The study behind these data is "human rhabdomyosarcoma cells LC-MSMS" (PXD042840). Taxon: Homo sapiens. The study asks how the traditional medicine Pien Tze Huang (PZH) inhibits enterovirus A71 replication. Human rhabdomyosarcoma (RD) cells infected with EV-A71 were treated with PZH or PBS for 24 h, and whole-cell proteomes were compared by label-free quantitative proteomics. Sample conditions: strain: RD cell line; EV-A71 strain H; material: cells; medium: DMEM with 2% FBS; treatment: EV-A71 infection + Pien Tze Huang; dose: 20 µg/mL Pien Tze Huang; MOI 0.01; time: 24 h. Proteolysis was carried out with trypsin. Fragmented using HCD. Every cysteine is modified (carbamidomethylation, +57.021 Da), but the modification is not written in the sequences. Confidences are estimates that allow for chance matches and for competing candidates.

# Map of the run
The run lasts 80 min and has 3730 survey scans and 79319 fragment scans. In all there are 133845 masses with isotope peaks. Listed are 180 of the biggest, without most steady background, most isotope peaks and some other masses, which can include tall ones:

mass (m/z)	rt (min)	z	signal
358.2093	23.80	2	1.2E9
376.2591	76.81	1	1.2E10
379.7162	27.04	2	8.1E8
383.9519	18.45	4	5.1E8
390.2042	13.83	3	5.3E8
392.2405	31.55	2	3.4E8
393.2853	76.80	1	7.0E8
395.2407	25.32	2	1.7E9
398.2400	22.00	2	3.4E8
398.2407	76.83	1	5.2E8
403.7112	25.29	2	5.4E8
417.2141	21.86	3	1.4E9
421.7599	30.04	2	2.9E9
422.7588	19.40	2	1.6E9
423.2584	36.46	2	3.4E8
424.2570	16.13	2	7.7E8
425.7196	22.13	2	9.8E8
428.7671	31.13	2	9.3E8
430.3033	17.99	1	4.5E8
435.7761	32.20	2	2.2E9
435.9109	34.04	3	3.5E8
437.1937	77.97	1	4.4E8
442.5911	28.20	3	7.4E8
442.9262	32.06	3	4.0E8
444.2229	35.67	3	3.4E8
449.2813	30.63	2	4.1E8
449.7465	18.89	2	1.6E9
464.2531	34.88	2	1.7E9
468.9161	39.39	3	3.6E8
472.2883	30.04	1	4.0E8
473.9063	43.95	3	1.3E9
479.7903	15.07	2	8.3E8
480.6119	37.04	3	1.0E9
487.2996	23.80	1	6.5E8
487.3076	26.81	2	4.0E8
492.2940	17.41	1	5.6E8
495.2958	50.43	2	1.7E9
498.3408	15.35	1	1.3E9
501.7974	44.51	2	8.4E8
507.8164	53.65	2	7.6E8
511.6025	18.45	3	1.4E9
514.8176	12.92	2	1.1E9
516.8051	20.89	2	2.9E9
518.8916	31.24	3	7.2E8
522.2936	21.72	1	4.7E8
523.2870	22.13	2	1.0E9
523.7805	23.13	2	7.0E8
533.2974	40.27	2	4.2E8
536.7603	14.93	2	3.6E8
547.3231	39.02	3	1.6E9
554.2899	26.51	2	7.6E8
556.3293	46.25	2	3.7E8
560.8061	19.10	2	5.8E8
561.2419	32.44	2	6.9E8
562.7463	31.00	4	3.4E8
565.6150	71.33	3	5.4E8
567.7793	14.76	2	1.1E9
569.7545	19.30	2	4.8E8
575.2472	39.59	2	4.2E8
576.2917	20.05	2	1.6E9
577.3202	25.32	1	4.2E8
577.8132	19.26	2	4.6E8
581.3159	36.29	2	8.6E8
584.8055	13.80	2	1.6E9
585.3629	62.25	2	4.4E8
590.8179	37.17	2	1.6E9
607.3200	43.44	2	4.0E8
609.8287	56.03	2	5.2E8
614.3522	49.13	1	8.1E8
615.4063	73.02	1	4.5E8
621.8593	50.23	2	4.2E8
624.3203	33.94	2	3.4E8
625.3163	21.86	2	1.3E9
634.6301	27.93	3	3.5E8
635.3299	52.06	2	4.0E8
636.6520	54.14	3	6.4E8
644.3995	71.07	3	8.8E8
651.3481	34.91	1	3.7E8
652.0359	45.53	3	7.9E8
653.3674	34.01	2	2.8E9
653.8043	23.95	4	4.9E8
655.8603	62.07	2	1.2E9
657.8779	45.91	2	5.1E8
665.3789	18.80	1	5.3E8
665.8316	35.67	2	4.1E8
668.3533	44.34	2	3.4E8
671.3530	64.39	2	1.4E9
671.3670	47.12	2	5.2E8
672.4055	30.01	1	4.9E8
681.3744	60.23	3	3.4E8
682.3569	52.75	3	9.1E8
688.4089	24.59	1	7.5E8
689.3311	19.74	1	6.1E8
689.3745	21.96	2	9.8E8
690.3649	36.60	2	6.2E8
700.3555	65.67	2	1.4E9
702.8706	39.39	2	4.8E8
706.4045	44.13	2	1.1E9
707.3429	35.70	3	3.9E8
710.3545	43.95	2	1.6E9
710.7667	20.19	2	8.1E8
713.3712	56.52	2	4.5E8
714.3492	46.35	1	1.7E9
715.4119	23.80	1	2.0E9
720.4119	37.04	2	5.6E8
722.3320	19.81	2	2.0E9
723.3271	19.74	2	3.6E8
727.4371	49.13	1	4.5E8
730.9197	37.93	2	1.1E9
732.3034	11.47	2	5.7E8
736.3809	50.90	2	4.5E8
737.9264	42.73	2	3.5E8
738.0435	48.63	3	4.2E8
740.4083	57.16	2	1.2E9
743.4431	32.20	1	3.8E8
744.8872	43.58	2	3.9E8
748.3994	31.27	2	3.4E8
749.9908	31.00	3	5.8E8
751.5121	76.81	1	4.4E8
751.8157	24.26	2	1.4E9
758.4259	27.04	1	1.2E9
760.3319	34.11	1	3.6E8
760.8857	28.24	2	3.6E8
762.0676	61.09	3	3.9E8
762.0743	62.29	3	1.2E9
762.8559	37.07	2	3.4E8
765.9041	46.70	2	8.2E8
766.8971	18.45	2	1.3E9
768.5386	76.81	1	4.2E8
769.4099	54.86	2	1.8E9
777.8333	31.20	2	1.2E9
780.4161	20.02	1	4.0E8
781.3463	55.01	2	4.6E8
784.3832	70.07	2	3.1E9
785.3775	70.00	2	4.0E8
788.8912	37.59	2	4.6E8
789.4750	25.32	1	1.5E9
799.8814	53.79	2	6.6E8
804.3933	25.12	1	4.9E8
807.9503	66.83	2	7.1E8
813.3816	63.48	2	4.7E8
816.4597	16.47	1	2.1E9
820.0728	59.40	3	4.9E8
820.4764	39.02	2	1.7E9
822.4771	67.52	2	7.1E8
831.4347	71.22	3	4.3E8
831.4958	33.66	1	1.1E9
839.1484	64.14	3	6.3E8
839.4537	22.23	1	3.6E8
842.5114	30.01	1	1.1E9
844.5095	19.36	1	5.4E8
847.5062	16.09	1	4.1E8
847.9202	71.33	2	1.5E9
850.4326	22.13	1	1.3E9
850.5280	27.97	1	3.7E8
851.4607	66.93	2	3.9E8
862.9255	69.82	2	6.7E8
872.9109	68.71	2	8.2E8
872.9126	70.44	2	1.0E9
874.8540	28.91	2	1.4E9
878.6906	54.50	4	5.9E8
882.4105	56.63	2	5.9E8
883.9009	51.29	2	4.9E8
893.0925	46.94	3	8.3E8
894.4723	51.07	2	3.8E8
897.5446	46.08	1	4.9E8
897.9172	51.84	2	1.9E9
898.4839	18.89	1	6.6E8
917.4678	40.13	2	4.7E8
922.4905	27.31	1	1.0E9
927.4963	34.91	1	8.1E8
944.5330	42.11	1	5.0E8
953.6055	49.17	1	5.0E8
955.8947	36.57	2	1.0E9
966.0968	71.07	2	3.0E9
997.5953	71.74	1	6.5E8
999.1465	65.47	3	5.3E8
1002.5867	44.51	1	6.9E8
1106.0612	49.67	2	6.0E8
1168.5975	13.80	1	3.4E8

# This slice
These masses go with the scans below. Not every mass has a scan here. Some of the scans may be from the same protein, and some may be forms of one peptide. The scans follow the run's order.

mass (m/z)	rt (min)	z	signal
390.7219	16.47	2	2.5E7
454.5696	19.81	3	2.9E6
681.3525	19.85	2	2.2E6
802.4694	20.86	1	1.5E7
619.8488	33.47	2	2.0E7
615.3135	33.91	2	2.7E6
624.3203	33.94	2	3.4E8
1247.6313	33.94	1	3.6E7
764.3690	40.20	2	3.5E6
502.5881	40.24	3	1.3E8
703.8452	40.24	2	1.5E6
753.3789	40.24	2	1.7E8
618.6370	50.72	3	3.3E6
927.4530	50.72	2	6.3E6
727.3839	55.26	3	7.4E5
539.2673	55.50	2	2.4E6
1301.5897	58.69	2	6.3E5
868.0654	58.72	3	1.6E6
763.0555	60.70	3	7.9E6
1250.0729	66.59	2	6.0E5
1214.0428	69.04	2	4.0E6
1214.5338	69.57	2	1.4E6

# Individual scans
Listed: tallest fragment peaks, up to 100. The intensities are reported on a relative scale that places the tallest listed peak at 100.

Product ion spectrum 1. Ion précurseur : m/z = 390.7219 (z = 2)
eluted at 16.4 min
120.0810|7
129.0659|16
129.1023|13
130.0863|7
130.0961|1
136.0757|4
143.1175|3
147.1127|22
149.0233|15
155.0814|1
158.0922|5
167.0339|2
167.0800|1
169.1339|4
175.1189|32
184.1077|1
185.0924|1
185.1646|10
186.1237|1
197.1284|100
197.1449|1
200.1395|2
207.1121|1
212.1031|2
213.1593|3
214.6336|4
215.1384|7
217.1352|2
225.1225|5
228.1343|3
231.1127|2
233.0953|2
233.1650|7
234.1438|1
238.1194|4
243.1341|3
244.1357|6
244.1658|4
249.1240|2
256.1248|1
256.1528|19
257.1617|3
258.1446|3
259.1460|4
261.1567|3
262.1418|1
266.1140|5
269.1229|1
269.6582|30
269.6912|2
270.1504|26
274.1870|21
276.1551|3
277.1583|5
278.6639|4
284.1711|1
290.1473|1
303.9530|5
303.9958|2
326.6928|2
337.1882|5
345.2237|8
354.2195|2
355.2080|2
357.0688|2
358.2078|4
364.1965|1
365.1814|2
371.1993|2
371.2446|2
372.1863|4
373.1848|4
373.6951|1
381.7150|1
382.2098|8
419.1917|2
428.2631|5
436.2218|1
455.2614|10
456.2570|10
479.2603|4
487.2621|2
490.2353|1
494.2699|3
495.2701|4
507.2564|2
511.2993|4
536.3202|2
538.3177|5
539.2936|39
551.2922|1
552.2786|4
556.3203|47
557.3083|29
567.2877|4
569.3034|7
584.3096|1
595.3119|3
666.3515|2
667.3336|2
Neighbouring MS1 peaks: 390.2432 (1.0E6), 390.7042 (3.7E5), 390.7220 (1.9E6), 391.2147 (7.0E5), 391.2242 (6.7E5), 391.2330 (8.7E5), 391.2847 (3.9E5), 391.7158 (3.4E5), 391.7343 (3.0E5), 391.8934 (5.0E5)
Candidates: no peptide assigned

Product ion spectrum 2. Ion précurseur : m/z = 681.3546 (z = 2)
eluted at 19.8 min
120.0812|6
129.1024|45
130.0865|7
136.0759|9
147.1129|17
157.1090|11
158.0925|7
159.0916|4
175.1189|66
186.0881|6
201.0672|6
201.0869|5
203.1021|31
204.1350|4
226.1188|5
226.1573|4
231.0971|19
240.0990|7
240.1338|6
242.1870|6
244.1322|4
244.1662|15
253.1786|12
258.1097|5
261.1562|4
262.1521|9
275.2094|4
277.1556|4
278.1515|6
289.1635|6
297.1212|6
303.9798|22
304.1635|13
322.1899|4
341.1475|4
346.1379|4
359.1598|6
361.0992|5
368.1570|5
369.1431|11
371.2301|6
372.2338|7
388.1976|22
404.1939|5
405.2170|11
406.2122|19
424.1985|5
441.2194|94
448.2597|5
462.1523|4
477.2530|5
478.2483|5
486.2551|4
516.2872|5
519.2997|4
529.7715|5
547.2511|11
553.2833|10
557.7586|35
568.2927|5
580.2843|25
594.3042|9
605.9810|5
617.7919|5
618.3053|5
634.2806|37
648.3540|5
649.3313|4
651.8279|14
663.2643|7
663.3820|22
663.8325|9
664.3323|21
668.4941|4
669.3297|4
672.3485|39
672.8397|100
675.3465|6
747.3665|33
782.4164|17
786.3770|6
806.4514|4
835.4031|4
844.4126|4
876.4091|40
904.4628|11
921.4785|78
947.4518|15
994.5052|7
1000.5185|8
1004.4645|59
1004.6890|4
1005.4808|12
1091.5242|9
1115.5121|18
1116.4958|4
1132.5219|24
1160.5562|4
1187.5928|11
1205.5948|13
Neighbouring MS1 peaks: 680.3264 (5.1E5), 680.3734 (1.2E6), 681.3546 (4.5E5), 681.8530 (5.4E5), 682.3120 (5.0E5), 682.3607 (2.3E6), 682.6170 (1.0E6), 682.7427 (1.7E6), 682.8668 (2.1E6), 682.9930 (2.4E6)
Candidates: {"RPNPDILDHER": "99%"}
Marked peaks: [(157.1090, "y1-H2O"), (158.0925, "y1-NH3"), (175.1189, "y1"), (304.1635, "y2"), (424.1985, "y3-NH3"), (441.2194, "y3"), (529.7715, "b9^2"), (580.2843, "b5"), (594.3042, "b10^2"), (669.3297, "y5"), (672.3485, "precursor-H2O^2"), (672.8397, "precursor-NH3^2"), (675.3465, "b6-H2O"), (782.4164, "y6"), (806.4514, "b7"), (904.4628, "b8-NH3"), (921.4785, "b8"), (994.5052, "y8"), (1091.5242, "y9-NH3"), (1187.5928, "b10"), (1205.5948, "y10")]

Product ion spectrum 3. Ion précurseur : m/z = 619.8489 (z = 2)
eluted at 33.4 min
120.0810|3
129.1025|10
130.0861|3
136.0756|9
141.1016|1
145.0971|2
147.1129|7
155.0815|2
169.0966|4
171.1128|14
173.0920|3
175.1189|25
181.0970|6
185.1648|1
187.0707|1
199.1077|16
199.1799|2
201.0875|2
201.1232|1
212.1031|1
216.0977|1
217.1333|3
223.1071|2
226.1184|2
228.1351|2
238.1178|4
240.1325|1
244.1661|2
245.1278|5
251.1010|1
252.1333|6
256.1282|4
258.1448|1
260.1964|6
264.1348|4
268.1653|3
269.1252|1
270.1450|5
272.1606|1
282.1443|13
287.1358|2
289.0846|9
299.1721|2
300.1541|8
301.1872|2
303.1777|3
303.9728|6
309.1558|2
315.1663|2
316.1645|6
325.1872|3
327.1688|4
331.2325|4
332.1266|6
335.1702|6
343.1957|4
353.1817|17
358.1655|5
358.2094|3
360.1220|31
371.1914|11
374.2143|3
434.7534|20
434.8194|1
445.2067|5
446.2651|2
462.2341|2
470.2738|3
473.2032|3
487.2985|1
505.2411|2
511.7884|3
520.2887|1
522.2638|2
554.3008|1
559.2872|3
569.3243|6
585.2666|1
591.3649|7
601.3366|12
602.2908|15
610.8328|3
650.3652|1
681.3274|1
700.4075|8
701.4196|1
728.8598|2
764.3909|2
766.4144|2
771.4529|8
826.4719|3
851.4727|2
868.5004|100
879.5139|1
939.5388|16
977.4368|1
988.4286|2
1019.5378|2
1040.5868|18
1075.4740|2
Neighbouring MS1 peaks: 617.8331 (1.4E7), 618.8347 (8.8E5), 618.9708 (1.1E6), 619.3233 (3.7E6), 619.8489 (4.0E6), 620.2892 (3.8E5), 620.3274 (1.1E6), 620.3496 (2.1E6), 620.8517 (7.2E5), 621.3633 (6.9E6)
Candidates: {"TPTAPAVNLAGAR": "99%"}
Marked peaks: [(141.1016, "AP-CO internal"), (145.0971, "TA-CO internal"), (155.0815, "TA-H2O internal"), (169.0966, "AP internal"), (171.1128, "a2"), (173.0920, "TA internal"), (175.1189, "y1"), (181.0970, "b2-H2O"), (199.1077, "b2"), (228.1351, "NL internal"), (240.1325, "APA internal"), (252.1333, "PTA-H2O internal"), (268.1653, "PAV internal"), (270.1450, "PTA internal"), (272.1606, "a3"), (282.1443, "b3-H2O"), (299.1721, "NLA internal"), (300.1541, "b3"), (303.1777, "y3"), (343.1957, "a4"), (353.1817, "b4-H2O"), (371.1914, "b4"), (374.2143, "y4"), (434.7534, "y9^2"), (470.2738, "y10^2"), (487.2985, "y5"), (511.7884, "y11-H2O^2"), (569.3243, "y12^2"), (601.3366, "y6"), (610.8328, "precursor-H2O^2"), (700.4075, "y7"), (771.4529, "y8"), (851.4727, "y9-NH3"), (868.5004, "y9"), (939.5388, "y10"), (1040.5868, "y11")]

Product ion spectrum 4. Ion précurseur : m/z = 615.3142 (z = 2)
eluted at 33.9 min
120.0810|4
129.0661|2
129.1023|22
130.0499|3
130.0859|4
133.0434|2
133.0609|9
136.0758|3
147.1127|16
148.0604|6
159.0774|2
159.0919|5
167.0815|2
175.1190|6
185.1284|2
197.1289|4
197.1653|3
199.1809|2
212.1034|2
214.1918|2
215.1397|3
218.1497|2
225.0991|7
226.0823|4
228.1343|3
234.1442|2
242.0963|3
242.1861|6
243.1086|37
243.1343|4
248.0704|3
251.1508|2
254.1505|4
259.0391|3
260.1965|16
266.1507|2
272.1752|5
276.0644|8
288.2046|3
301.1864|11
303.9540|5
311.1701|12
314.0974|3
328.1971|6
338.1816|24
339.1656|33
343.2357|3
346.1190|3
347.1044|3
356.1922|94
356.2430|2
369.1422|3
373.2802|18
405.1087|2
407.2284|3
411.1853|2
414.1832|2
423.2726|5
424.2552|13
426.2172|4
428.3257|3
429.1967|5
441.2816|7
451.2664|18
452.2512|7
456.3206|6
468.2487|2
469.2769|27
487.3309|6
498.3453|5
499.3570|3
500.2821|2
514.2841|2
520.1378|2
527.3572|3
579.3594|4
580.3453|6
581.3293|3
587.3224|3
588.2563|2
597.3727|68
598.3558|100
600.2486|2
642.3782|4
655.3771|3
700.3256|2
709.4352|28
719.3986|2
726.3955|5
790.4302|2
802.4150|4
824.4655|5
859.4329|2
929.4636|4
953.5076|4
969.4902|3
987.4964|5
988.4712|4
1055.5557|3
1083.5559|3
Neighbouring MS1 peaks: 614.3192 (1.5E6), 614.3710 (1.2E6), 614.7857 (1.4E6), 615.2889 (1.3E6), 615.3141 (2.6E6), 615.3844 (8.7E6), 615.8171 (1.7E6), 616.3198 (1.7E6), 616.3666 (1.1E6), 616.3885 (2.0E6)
Candidates: {"KITIADCGQLE[Dehydrated]": "40%"}
Marked peaks: [(130.0499, "y1"), (133.0434, "immonium C(cam)"), (214.1918, "a2"), (242.1861, "b2"), (243.1343, "y2"), (343.2357, "b3"), (411.1853, "y4-NH3"), (428.3257, "a4"), (456.3206, "b4"), (527.3572, "b5"), (588.2563, "y5"), (642.3782, "b6"), (802.4150, "b7"), (859.4329, "b8"), (969.4902, "b9-H2O"), (987.4964, "b9"), (1083.5559, "b10-NH3")]

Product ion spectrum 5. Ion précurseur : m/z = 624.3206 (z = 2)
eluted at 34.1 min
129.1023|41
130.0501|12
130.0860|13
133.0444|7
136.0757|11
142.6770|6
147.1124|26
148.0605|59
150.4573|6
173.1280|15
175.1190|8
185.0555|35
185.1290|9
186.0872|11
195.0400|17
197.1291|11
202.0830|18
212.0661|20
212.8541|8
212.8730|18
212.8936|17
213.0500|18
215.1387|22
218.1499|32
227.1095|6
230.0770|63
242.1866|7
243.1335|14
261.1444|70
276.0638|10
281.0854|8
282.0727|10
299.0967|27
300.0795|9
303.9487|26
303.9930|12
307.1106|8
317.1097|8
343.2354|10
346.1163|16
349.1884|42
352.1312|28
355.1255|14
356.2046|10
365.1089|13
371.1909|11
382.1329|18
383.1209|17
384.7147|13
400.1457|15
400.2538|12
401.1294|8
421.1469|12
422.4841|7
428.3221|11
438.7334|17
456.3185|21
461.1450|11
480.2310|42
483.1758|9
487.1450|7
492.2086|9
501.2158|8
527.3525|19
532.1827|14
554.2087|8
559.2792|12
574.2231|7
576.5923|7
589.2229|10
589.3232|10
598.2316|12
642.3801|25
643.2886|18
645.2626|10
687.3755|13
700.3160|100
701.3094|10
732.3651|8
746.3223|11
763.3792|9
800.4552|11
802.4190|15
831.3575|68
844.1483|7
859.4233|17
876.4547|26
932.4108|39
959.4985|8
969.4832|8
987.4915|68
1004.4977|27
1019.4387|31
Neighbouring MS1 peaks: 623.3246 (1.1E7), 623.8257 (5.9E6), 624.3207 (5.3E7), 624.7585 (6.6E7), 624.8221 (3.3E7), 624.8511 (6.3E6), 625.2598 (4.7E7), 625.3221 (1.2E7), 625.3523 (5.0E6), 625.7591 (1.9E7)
Candidates: {"KITIADCGQLE": "99%"}
Marked peaks: [(130.0501, "y1-H2O"), (133.0444, "immonium C(cam)"), (148.0605, "y1"), (242.1866, "b2"), (243.1335, "y2-H2O"), (261.1444, "y2"), (343.2354, "b3"), (346.1163, "CGQ internal"), (371.1909, "y3-H2O"), (428.3221, "a4"), (456.3185, "b4"), (461.1450, "DCGQ internal"), (527.3525, "b5"), (589.2229, "y5-NH3"), (642.3801, "b6"), (802.4190, "b7"), (859.4233, "b8"), (959.4985, "a9"), (969.4832, "b9-H2O"), (987.4915, "b9")]
Apparently also in the isolation window: DNSTMGYMMAK (2+, m/z 624.76): y1 147.1124, y2 218.1499, b2 230.0770, b3 317.1097, y3 349.1884, y4 480.2310, y6 700.3160, y7 831.3575, y9 1019.4387

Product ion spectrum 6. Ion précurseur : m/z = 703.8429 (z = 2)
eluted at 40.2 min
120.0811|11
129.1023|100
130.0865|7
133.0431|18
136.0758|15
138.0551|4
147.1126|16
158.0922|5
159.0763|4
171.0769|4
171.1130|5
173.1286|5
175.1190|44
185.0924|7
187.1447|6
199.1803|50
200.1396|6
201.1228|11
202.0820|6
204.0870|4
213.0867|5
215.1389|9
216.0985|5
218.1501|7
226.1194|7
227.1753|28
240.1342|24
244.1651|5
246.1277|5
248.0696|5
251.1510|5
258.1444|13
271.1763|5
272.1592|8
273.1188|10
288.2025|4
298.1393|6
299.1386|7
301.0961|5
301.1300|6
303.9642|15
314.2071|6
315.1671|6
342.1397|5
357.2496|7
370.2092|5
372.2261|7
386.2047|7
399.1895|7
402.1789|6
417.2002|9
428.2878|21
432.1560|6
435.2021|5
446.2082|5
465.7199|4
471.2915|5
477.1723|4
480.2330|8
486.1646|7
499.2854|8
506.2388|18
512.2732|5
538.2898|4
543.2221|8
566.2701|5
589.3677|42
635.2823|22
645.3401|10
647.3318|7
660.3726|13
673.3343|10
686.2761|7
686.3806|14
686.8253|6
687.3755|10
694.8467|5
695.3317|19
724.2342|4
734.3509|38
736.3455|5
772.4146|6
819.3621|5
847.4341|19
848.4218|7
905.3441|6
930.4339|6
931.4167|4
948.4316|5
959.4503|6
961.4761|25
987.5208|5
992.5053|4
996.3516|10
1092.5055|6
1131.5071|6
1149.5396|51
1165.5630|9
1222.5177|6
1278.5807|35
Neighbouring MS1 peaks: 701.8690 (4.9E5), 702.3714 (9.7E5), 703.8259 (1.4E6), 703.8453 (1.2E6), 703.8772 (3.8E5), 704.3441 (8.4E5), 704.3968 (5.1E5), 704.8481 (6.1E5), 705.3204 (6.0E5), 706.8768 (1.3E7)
Candidates: {"KEGMNIVEAMER": "99%"}
Marked peaks: [(158.0922, "y1-NH3"), (175.1190, "y1"), (240.1342, "b2-H2O"), (258.1444, "b2"), (298.1393, "b3-NH3"), (315.1671, "b3"), (432.1560, "EGMN internal"), (435.2021, "y3"), (446.2082, "b4"), (506.2388, "y4"), (543.2221, "b5-NH3"), (566.2701, "y10-H2O^2"), (635.2823, "y5"), (645.3401, "a6"), (673.3343, "b6"), (695.3317, "precursor-NH3^2"), (734.3509, "y6"), (847.4341, "y7"), (961.4761, "y8"), (1149.5396, "y10"), (1278.5807, "y11")]

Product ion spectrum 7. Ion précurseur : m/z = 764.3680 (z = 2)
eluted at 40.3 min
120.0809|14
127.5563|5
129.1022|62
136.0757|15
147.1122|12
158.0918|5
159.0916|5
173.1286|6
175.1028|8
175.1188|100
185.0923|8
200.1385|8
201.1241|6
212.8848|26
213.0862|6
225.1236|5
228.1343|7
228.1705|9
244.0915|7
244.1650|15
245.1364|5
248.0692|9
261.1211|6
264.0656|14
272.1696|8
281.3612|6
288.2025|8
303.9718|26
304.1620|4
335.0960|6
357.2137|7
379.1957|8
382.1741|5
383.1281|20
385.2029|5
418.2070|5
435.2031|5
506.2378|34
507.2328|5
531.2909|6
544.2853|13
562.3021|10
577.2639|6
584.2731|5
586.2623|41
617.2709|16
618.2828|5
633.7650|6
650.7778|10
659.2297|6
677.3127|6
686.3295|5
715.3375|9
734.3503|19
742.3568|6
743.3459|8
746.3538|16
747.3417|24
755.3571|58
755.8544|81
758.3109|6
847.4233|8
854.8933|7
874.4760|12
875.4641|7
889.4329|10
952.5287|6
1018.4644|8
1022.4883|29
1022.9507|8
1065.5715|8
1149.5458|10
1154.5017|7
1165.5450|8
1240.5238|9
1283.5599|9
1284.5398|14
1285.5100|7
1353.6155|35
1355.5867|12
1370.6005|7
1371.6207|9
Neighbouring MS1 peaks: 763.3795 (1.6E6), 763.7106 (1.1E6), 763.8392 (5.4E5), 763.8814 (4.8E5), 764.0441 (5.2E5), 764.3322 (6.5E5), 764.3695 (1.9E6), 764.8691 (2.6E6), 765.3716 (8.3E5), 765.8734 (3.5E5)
Compared with scan 6, this peptide measures about 121.05 Da heavier. Recurring here: scan 6's y1, y3, y4, y6, y7 and y10. Moved by the same mass: scan 6's b2 to 379.1957 (b3 here).
Candidates: {"VKEGMNIVEAMER with a sodium ion in place of a proton (+21.982 Da) (unlocalised)": "85%"}
Marked peaks: [(158.0918, "y1-NH3"), (175.1188, "y1"), (200.1385, "NI-CO internal"), (228.1343, "NI internal"), (228.1705, "b2"), (304.1620, "y2"), (379.1957, "b3"), (418.2070, "b4-H2O"), (435.2031, "y3"), (506.2378, "y4"), (617.2709, "y5-H2O"), (650.7778, "y11^2"), (677.3127, "b12^2"), (734.3503, "y6"), (755.3571, "precursor-H2O^2"), (755.8544, "precursor-NH3^2"), (847.4233, "y7"), (1022.4883, "b9"), (1149.5458, "y10"), (1353.6155, "b12")]

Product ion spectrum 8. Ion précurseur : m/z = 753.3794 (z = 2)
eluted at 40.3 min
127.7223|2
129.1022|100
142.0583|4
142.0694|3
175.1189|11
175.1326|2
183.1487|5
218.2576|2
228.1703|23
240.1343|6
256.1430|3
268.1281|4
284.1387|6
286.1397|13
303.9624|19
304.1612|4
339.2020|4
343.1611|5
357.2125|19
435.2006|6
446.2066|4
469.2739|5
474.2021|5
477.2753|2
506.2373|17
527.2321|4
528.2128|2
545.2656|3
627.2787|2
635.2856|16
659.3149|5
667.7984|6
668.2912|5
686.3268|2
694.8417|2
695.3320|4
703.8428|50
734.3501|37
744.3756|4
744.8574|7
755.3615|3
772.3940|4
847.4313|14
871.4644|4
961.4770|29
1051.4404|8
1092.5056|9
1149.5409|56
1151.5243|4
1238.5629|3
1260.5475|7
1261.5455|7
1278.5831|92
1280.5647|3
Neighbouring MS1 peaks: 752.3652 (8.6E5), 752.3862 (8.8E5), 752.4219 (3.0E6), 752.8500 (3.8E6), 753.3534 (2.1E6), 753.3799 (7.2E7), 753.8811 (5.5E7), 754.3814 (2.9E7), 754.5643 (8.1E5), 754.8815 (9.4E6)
Compared with scan 7, this peptide measures about 21.98 Da lighter. Shared peaks include that scan's b2, y1, y2, y3, y4, y6, y7 and y10. Shifted by that mass: scan 7's b3 to 357.2125.
Candidates: {"VKEGMNIVEAMER": "99%"}
Marked peaks: [(175.1189, "y1"), (228.1703, "b2"), (304.1612, "y2"), (339.2020, "b3-H2O"), (357.2125, "b3"), (435.2006, "y3"), (446.2066, "KEGM internal"), (506.2373, "y4"), (545.2656, "b5"), (635.2856, "y5"), (659.3149, "b6"), (694.8417, "y12-H2O^2"), (695.3320, "y12-NH3^2"), (703.8428, "y12^2"), (734.3501, "y6"), (744.3756, "precursor-H2O^2"), (744.8574, "precursor-NH3^2"), (772.3940, "b7"), (847.4313, "y7"), (871.4644, "b8"), (961.4770, "y8"), (1092.5056, "y9"), (1149.5409, "y10"), (1261.5455, "y11-NH3"), (1278.5831, "y11")]

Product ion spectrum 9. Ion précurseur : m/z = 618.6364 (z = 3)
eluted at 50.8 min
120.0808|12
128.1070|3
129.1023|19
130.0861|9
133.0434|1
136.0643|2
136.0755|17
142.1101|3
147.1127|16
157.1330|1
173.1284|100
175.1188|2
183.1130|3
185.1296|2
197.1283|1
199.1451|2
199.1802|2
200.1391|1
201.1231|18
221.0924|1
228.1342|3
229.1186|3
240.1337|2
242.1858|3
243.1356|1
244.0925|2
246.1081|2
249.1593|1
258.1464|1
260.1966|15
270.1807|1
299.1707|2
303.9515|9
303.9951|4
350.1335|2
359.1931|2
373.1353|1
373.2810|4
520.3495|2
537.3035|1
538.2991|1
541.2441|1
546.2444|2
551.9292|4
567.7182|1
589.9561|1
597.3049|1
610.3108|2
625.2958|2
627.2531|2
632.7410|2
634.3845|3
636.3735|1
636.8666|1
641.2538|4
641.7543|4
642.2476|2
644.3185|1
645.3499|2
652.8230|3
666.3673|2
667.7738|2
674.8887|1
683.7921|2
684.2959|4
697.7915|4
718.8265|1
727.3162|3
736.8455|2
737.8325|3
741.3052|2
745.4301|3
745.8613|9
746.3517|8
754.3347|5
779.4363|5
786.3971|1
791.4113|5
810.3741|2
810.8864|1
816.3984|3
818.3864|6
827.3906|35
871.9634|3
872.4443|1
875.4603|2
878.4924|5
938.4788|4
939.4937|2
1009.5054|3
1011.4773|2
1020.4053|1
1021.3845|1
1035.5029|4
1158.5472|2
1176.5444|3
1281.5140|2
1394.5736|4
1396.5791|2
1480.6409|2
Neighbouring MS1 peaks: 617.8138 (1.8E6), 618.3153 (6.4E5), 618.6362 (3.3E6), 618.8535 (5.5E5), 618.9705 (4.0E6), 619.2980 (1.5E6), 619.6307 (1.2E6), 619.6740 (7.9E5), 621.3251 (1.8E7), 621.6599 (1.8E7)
Candidates: {"SIYGEKFEDENFILK, carrying a sodium ion in place of a proton (+21.982 Da) at an undetermined site": "90%"}
Marked peaks: [(120.0808, "immonium F"), (129.1023, "y1-H2O"), (130.0861, "y1-NH3"), (136.0755, "immonium Y"), (147.1127, "y1"), (173.1284, "a2"), (183.1130, "b2-H2O"), (201.1231, "b2"), (221.0924, "YG internal"), (240.1337, "EK-H2O internal"), (242.1858, "y2-H2O"), (244.0925, "EN internal"), (258.1464, "EK internal"), (260.1966, "y2"), (350.1335, "YGE internal"), (373.2810, "y3"), (520.3495, "y4"), (546.2444, "b9^2"), (551.9292, "y13^3"), (634.3845, "y5"), (644.3185, "y10-NH3^2"), (652.8230, "y10^2"), (667.7738, "b11^2"), (736.8455, "y12-H2O^2"), (741.3052, "b12^2"), (745.4301, "y6-H2O"), (745.8613, "y12^2"), (818.3864, "y13-H2O^2"), (827.3906, "y13^2"), (1011.4773, "y8-H2O"), (1158.5472, "y9-H2O"), (1176.5444, "y9")]

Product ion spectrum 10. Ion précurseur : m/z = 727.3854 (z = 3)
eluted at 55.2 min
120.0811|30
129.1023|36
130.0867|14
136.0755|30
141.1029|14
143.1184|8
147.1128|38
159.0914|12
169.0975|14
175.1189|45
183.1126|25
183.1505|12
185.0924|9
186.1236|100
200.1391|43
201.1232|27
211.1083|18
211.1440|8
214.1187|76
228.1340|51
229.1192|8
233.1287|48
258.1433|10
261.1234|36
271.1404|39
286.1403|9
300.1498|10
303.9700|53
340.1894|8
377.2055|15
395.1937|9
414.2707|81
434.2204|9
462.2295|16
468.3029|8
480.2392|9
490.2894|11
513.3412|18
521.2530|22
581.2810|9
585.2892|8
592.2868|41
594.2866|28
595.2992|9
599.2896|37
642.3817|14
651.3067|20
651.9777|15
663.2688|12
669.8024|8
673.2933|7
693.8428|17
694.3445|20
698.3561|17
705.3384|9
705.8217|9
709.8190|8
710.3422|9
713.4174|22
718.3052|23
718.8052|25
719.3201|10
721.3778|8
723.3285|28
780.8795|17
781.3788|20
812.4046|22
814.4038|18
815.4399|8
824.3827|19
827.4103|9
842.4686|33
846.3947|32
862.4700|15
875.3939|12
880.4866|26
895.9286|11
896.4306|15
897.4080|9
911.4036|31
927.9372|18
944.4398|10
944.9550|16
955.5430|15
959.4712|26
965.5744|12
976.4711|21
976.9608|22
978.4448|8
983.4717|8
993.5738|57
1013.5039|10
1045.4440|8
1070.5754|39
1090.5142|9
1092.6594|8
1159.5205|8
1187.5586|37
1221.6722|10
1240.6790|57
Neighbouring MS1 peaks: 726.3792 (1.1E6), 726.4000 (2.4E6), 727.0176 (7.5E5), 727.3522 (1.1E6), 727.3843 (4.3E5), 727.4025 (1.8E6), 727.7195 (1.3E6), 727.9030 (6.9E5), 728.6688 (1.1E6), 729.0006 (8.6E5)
Candidates: {"EVPRPLSTLPMFNVHTGER": "99%"}
Marked peaks: [(120.0811, "immonium F"), (175.1189, "y1"), (201.1232, "a2"), (211.1083, "b2-H2O"), (229.1192, "b2"), (233.1287, "b4-NH3^2"), (300.1498, "y5^2"), (462.2295, "y4"), (480.2392, "y8^2"), (581.2810, "y5-H2O"), (585.2892, "y10-H2O^2"), (594.2866, "y10^2"), (599.2896, "y5"), (698.3561, "y6"), (721.3778, "precursor-H2O^3"), (812.4046, "y7"), (862.4700, "b8-H2O"), (880.4866, "b8"), (959.4712, "y8"), (965.5744, "a9"), (993.5738, "b9"), (1090.5142, "y9"), (1187.5586, "y10"), (1221.6722, "b11")]
Apparently also in the isolation window: NVGLDIEAEVPAVK (2+, m/z 727.40): y1 147.1128, b2 214.1187, b3 271.1404, y4 414.2707, y5 513.3412, y6 642.3817, y7 713.4174, y8 842.4686, y9 955.5430, y10 1070.5754, y12 1240.6790

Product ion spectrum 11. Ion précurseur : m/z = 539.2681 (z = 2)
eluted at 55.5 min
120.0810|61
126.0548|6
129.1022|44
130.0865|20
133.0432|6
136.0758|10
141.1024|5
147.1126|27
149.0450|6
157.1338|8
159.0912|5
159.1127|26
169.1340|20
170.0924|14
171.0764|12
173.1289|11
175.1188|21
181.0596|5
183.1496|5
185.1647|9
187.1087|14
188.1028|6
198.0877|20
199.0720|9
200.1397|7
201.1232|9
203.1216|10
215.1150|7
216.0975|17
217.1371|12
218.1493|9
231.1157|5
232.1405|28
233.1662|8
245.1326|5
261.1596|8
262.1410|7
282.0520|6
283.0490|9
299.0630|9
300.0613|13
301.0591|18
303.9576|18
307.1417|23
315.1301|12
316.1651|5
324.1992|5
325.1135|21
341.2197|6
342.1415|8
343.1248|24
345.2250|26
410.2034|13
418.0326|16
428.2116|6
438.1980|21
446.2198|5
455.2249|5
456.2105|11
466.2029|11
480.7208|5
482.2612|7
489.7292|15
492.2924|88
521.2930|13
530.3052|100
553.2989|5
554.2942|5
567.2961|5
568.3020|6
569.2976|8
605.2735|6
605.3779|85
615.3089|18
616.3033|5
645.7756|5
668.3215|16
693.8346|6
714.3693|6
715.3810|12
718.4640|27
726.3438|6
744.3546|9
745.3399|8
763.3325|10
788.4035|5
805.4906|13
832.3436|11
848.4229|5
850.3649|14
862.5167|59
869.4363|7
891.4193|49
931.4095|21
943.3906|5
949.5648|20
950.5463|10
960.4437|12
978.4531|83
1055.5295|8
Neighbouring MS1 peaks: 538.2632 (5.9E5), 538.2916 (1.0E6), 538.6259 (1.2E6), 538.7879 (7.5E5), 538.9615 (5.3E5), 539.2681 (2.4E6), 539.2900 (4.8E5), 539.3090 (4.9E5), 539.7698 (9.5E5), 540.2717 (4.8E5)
Candidates: not identified

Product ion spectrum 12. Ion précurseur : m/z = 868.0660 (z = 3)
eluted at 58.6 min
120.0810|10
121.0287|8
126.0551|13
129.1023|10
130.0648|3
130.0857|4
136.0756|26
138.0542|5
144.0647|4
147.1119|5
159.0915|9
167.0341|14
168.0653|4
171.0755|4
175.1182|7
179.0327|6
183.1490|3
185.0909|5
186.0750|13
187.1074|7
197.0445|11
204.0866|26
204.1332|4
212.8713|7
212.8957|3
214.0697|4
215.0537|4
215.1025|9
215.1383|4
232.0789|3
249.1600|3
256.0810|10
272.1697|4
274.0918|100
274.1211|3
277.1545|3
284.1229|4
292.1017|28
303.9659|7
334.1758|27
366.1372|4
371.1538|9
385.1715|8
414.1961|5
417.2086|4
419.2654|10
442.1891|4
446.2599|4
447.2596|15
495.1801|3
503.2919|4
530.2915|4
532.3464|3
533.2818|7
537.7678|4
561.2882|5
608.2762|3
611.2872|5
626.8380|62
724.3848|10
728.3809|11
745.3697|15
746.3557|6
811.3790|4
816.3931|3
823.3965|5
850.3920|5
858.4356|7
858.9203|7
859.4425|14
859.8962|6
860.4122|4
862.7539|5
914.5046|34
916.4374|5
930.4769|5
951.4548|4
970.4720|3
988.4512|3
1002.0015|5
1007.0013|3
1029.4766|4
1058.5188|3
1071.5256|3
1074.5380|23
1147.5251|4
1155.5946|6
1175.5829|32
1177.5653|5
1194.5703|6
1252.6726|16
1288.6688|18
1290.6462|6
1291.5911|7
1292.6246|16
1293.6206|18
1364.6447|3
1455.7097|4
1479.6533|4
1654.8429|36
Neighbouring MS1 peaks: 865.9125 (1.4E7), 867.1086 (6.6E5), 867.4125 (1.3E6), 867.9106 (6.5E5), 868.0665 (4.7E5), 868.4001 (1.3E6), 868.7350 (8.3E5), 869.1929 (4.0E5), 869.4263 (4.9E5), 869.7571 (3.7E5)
Candidates: {"DVSTPPTVLPDNFPR, carrying O-linked sugar of composition HexNAc1Hex1NeuAc2 (+947.323 Da) at an undetermined site": "90%"}
Marked peaks: [(120.0810, "immonium F"), (138.0542, "ox HexNAc fragment"), (144.0647, "ox HexNAc fragment"), (168.0653, "ox HexNAc-2H2O"), (175.1182, "y1"), (186.0750, "ox HexNAc-H2O"), (187.1074, "a2"), (204.0866, "ox HexNAc"), (215.1025, "b2"), (272.1697, "y2"), (274.0918, "ox NeuAc-H2O"), (284.1229, "b3-H2O"), (292.1017, "ox NeuAc"), (366.1372, "ox HexHexNAc"), (385.1715, "b4-H2O"), (533.2818, "y4"), (626.8380, "y11^2"), (745.3697, "y6"), (858.4356, "y7"), (1155.5946, "y10"), (1252.6726, "y11"), (1654.8429, "Y0")]

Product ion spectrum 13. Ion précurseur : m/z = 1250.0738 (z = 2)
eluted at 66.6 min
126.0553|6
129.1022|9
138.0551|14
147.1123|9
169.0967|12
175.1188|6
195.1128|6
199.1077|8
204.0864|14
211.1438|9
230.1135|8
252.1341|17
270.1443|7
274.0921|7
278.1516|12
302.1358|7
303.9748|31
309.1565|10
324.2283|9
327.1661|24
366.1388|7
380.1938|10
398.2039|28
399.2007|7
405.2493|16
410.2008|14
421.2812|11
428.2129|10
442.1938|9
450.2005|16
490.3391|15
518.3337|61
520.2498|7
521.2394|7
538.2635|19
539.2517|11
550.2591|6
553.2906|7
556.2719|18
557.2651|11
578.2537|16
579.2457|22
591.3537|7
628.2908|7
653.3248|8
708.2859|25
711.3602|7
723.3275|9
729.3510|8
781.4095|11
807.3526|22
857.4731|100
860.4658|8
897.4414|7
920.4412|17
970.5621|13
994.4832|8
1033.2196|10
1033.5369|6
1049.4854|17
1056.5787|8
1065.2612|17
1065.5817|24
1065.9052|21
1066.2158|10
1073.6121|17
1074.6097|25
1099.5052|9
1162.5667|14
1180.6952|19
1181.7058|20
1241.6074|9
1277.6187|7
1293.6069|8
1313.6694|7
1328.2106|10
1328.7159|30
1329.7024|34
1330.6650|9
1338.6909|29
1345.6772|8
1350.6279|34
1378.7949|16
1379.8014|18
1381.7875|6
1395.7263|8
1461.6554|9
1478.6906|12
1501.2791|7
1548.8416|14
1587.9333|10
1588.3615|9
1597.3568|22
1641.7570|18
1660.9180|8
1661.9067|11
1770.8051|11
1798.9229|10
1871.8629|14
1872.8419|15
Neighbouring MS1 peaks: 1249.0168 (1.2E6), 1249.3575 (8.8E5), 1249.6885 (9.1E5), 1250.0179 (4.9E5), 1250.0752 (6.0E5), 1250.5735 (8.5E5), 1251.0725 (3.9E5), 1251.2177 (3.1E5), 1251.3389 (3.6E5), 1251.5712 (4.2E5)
Candidates: {"SVDPTQTEYQGMIEIVEEGDMK": "99%"}
Marked peaks: [(129.1022, "y1-H2O"), (147.1123, "y1"), (169.0967, "b2-H2O"), (278.1516, "y2"), (302.1358, "b3"), (309.1565, "PTQ-H2O internal"), (327.1661, "PTQ internal"), (428.2129, "PTQT internal"), (442.1938, "DPTQ internal"), (450.2005, "y4"), (579.2457, "y5"), (628.2908, "b6"), (708.2859, "y6"), (729.3510, "b7"), (807.3526, "y7"), (920.4412, "y8"), (1049.4854, "y9"), (1099.5052, "y19^2"), (1162.5667, "y10"), (1293.6069, "y11"), (1350.6279, "y12"), (1461.6554, "y13-NH3"), (1478.6906, "y13"), (1641.7570, "y14"), (1770.8051, "y15"), (1871.8629, "y16")]

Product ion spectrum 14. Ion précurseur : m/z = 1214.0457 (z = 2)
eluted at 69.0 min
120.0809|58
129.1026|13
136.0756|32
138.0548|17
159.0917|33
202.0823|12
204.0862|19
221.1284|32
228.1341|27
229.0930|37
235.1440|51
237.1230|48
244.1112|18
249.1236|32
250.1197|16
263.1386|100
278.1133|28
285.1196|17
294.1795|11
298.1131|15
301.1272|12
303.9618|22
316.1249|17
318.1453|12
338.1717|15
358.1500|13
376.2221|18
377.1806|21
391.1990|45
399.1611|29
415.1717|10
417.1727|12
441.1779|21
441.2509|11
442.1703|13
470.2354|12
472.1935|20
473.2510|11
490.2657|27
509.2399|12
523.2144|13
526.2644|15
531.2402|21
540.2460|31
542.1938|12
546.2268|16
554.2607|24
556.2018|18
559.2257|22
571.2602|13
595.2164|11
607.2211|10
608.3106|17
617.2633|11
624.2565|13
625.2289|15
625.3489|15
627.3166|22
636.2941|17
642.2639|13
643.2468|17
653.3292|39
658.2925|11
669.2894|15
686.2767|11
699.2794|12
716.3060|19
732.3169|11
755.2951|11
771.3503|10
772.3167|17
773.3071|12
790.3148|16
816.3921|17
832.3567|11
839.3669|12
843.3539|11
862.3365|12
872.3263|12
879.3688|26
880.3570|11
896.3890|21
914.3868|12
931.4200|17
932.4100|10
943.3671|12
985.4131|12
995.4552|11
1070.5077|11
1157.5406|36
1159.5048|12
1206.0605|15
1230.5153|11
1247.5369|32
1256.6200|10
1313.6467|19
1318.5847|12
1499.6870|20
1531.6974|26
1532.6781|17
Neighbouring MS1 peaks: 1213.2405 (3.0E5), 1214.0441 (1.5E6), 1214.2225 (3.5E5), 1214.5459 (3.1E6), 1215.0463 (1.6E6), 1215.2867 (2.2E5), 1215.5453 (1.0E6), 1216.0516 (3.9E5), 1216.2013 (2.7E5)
Candidates: {"VYINYYDMNAANVGWNNSTFA": "99%"}
Marked peaks: [(120.0809, "immonium F"), (136.0756, "immonium Y"), (159.0917, "immonium W"), (235.1440, "a2"), (237.1230, "y2"), (263.1386, "b2"), (298.1131, "NNS-H2O internal"), (316.1249, "NNS internal"), (338.1717, "y3"), (358.1500, "GWN internal"), (376.2221, "b3"), (391.1990, "YIN internal"), (415.1717, "WNN internal"), (417.1727, "NNST internal"), (441.1779, "NYY internal"), (472.1935, "GWNN internal"), (490.2657, "b4"), (554.2607, "YINY internal"), (556.2018, "NYYD internal"), (653.3292, "b5"), (816.3921, "b6"), (839.3669, "y7"), (879.3688, "y8-NH3"), (896.3890, "y8"), (914.3868, "b7-NH3"), (931.4200, "b7"), (995.4552, "y9"), (1230.5153, "b10-NH3"), (1247.5369, "b10"), (1318.5847, "b11"), (1531.6974, "b13")]

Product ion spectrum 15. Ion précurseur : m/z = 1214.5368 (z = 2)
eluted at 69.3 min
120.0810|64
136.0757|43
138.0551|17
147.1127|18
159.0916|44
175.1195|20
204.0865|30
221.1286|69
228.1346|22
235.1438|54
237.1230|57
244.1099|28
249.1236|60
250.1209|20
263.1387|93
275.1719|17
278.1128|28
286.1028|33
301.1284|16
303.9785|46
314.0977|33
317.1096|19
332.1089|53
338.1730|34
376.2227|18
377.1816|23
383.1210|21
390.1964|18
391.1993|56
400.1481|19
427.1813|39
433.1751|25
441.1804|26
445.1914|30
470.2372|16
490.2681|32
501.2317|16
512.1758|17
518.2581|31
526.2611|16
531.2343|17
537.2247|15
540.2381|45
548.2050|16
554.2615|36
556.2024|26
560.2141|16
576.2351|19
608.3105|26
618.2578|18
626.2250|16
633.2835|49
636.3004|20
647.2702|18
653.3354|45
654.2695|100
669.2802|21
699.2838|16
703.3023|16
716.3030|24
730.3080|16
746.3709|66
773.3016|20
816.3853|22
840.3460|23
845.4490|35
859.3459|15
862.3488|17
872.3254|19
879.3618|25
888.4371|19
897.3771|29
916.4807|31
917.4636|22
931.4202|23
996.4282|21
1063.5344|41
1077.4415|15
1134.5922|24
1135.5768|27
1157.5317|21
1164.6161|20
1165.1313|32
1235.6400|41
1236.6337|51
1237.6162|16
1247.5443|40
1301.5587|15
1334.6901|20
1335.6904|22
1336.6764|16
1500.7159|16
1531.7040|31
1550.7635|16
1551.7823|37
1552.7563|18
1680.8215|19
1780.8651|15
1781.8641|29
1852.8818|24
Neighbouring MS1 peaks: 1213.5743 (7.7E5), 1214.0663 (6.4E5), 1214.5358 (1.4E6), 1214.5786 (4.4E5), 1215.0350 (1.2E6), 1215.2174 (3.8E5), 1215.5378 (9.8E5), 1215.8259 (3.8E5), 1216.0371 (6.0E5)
Against scan 14, the neutral mass is about 0.98 Da heavier. Recurring here: scan 14's b4, b5, b6, b7, b10, b13, y2 and y3. Moved by the same mass: that scan's y7 to 840.3460, y8 to 897.3771, y9 to 996.4282.
Candidates: {"VYINYYDMNAANVGWNN[Deamidated]STFA": "75%", "VYINYYDMNAANVGWN[Deamidated]NSTFA": "20%"}
Localization is not certain.
Marked peaks for the leading candidate: [(120.0810, "immonium F"), (136.0757, "immonium Y"), (159.0916, "immonium W"), (235.1438, "a2"), (237.1230, "y2"), (263.1387, "b2"), (317.1096, "NN[Deamidated]S internal"), (338.1730, "y3"), (376.2227, "b3"), (391.1993, "YIN internal"), (441.1804, "NYY internal"), (490.2681, "b4"), (540.2381, "y5"), (554.2615, "YINY internal"), (556.2024, "NYYD internal"), (636.3004, "b5-NH3"), (653.3354, "b5"), (654.2695, "y6"), (816.3853, "b6"), (840.3460, "y7"), (879.3618, "y8-H2O"), (897.3771, "y8"), (931.4202, "b7"), (996.4282, "y9"), (1247.5443, "b10"), (1301.5587, "b11-NH3"), (1531.7040, "b13")]

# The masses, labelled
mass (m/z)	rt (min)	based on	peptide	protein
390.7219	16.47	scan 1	unknown	-
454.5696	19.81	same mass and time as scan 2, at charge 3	RPNPDILDHER	SRRM2
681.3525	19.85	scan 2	RPNPDILDHER	SRRM2
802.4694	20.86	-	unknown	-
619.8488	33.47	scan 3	TPTAPAVNLAGAR	SRRM2
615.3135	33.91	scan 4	KITIADCGQLE[Dehydrated] (only a guess)	PPIA, if the peptide is right
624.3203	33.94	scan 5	KITIADCGQLE	PPIA
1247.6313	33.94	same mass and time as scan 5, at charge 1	KITIADCGQLE	PPIA
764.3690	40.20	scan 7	VKEGMNIVEAMER with a sodium ion in place of a proton (+21.982 Da) (unlocalised)	PPIA
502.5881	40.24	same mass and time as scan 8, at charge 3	VKEGMNIVEAMER	PPIA
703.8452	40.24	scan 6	KEGMNIVEAMER	PPIA
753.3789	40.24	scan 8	VKEGMNIVEAMER	PPIA
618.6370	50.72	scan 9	SIYGEKFEDENFILK plus a sodium ion in place of a proton (+21.982 Da), site not determined	PPIA
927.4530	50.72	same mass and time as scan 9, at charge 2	SIYGEKFEDENFILK and a sodium ion in place of a proton (+21.982 Da), position not fixed by the fragments	PPIA
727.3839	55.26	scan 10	EVPRPLSTLPMFNVHTGER	SGCA
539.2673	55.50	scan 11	unknown	-
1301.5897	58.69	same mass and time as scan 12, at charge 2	DVSTPPTVLPDNFPR plus O-linked sugar of composition HexNAc1Hex1NeuAc2 (+947.323 Da), site not determined	IGF2
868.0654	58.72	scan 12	DVSTPPTVLPDNFPR with O-linked sugar of composition HexNAc1Hex1NeuAc2 (+947.323 Da) (unlocalised)	IGF2
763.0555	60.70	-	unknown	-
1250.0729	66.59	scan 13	SVDPTQTEYQGMIEIVEEGDMK	CSDE1
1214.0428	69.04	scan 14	VYINYYDMNAANVGWNNSTFA	MIF
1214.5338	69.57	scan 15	VYINYYDMNAANVGWNN[Deamidated]STFA (site uncertain)	MIF

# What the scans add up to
- Scans 2 and 3: 2 peptides of Serine/arginine repetitive matrix protein 2 (SRRM2, Q9UQ35). These scans cover residues 52-62 and 2289-2301 of its 2752 residues.
- Scans 5, 6, 7, 8 and 9: 4 peptides of Peptidyl-prolyl cis-trans isomerase A (PPIA, P62937). These scans cover residues 77-91, 132-144 and 155-165 of its 165 residues. Scan 4 may belong here too.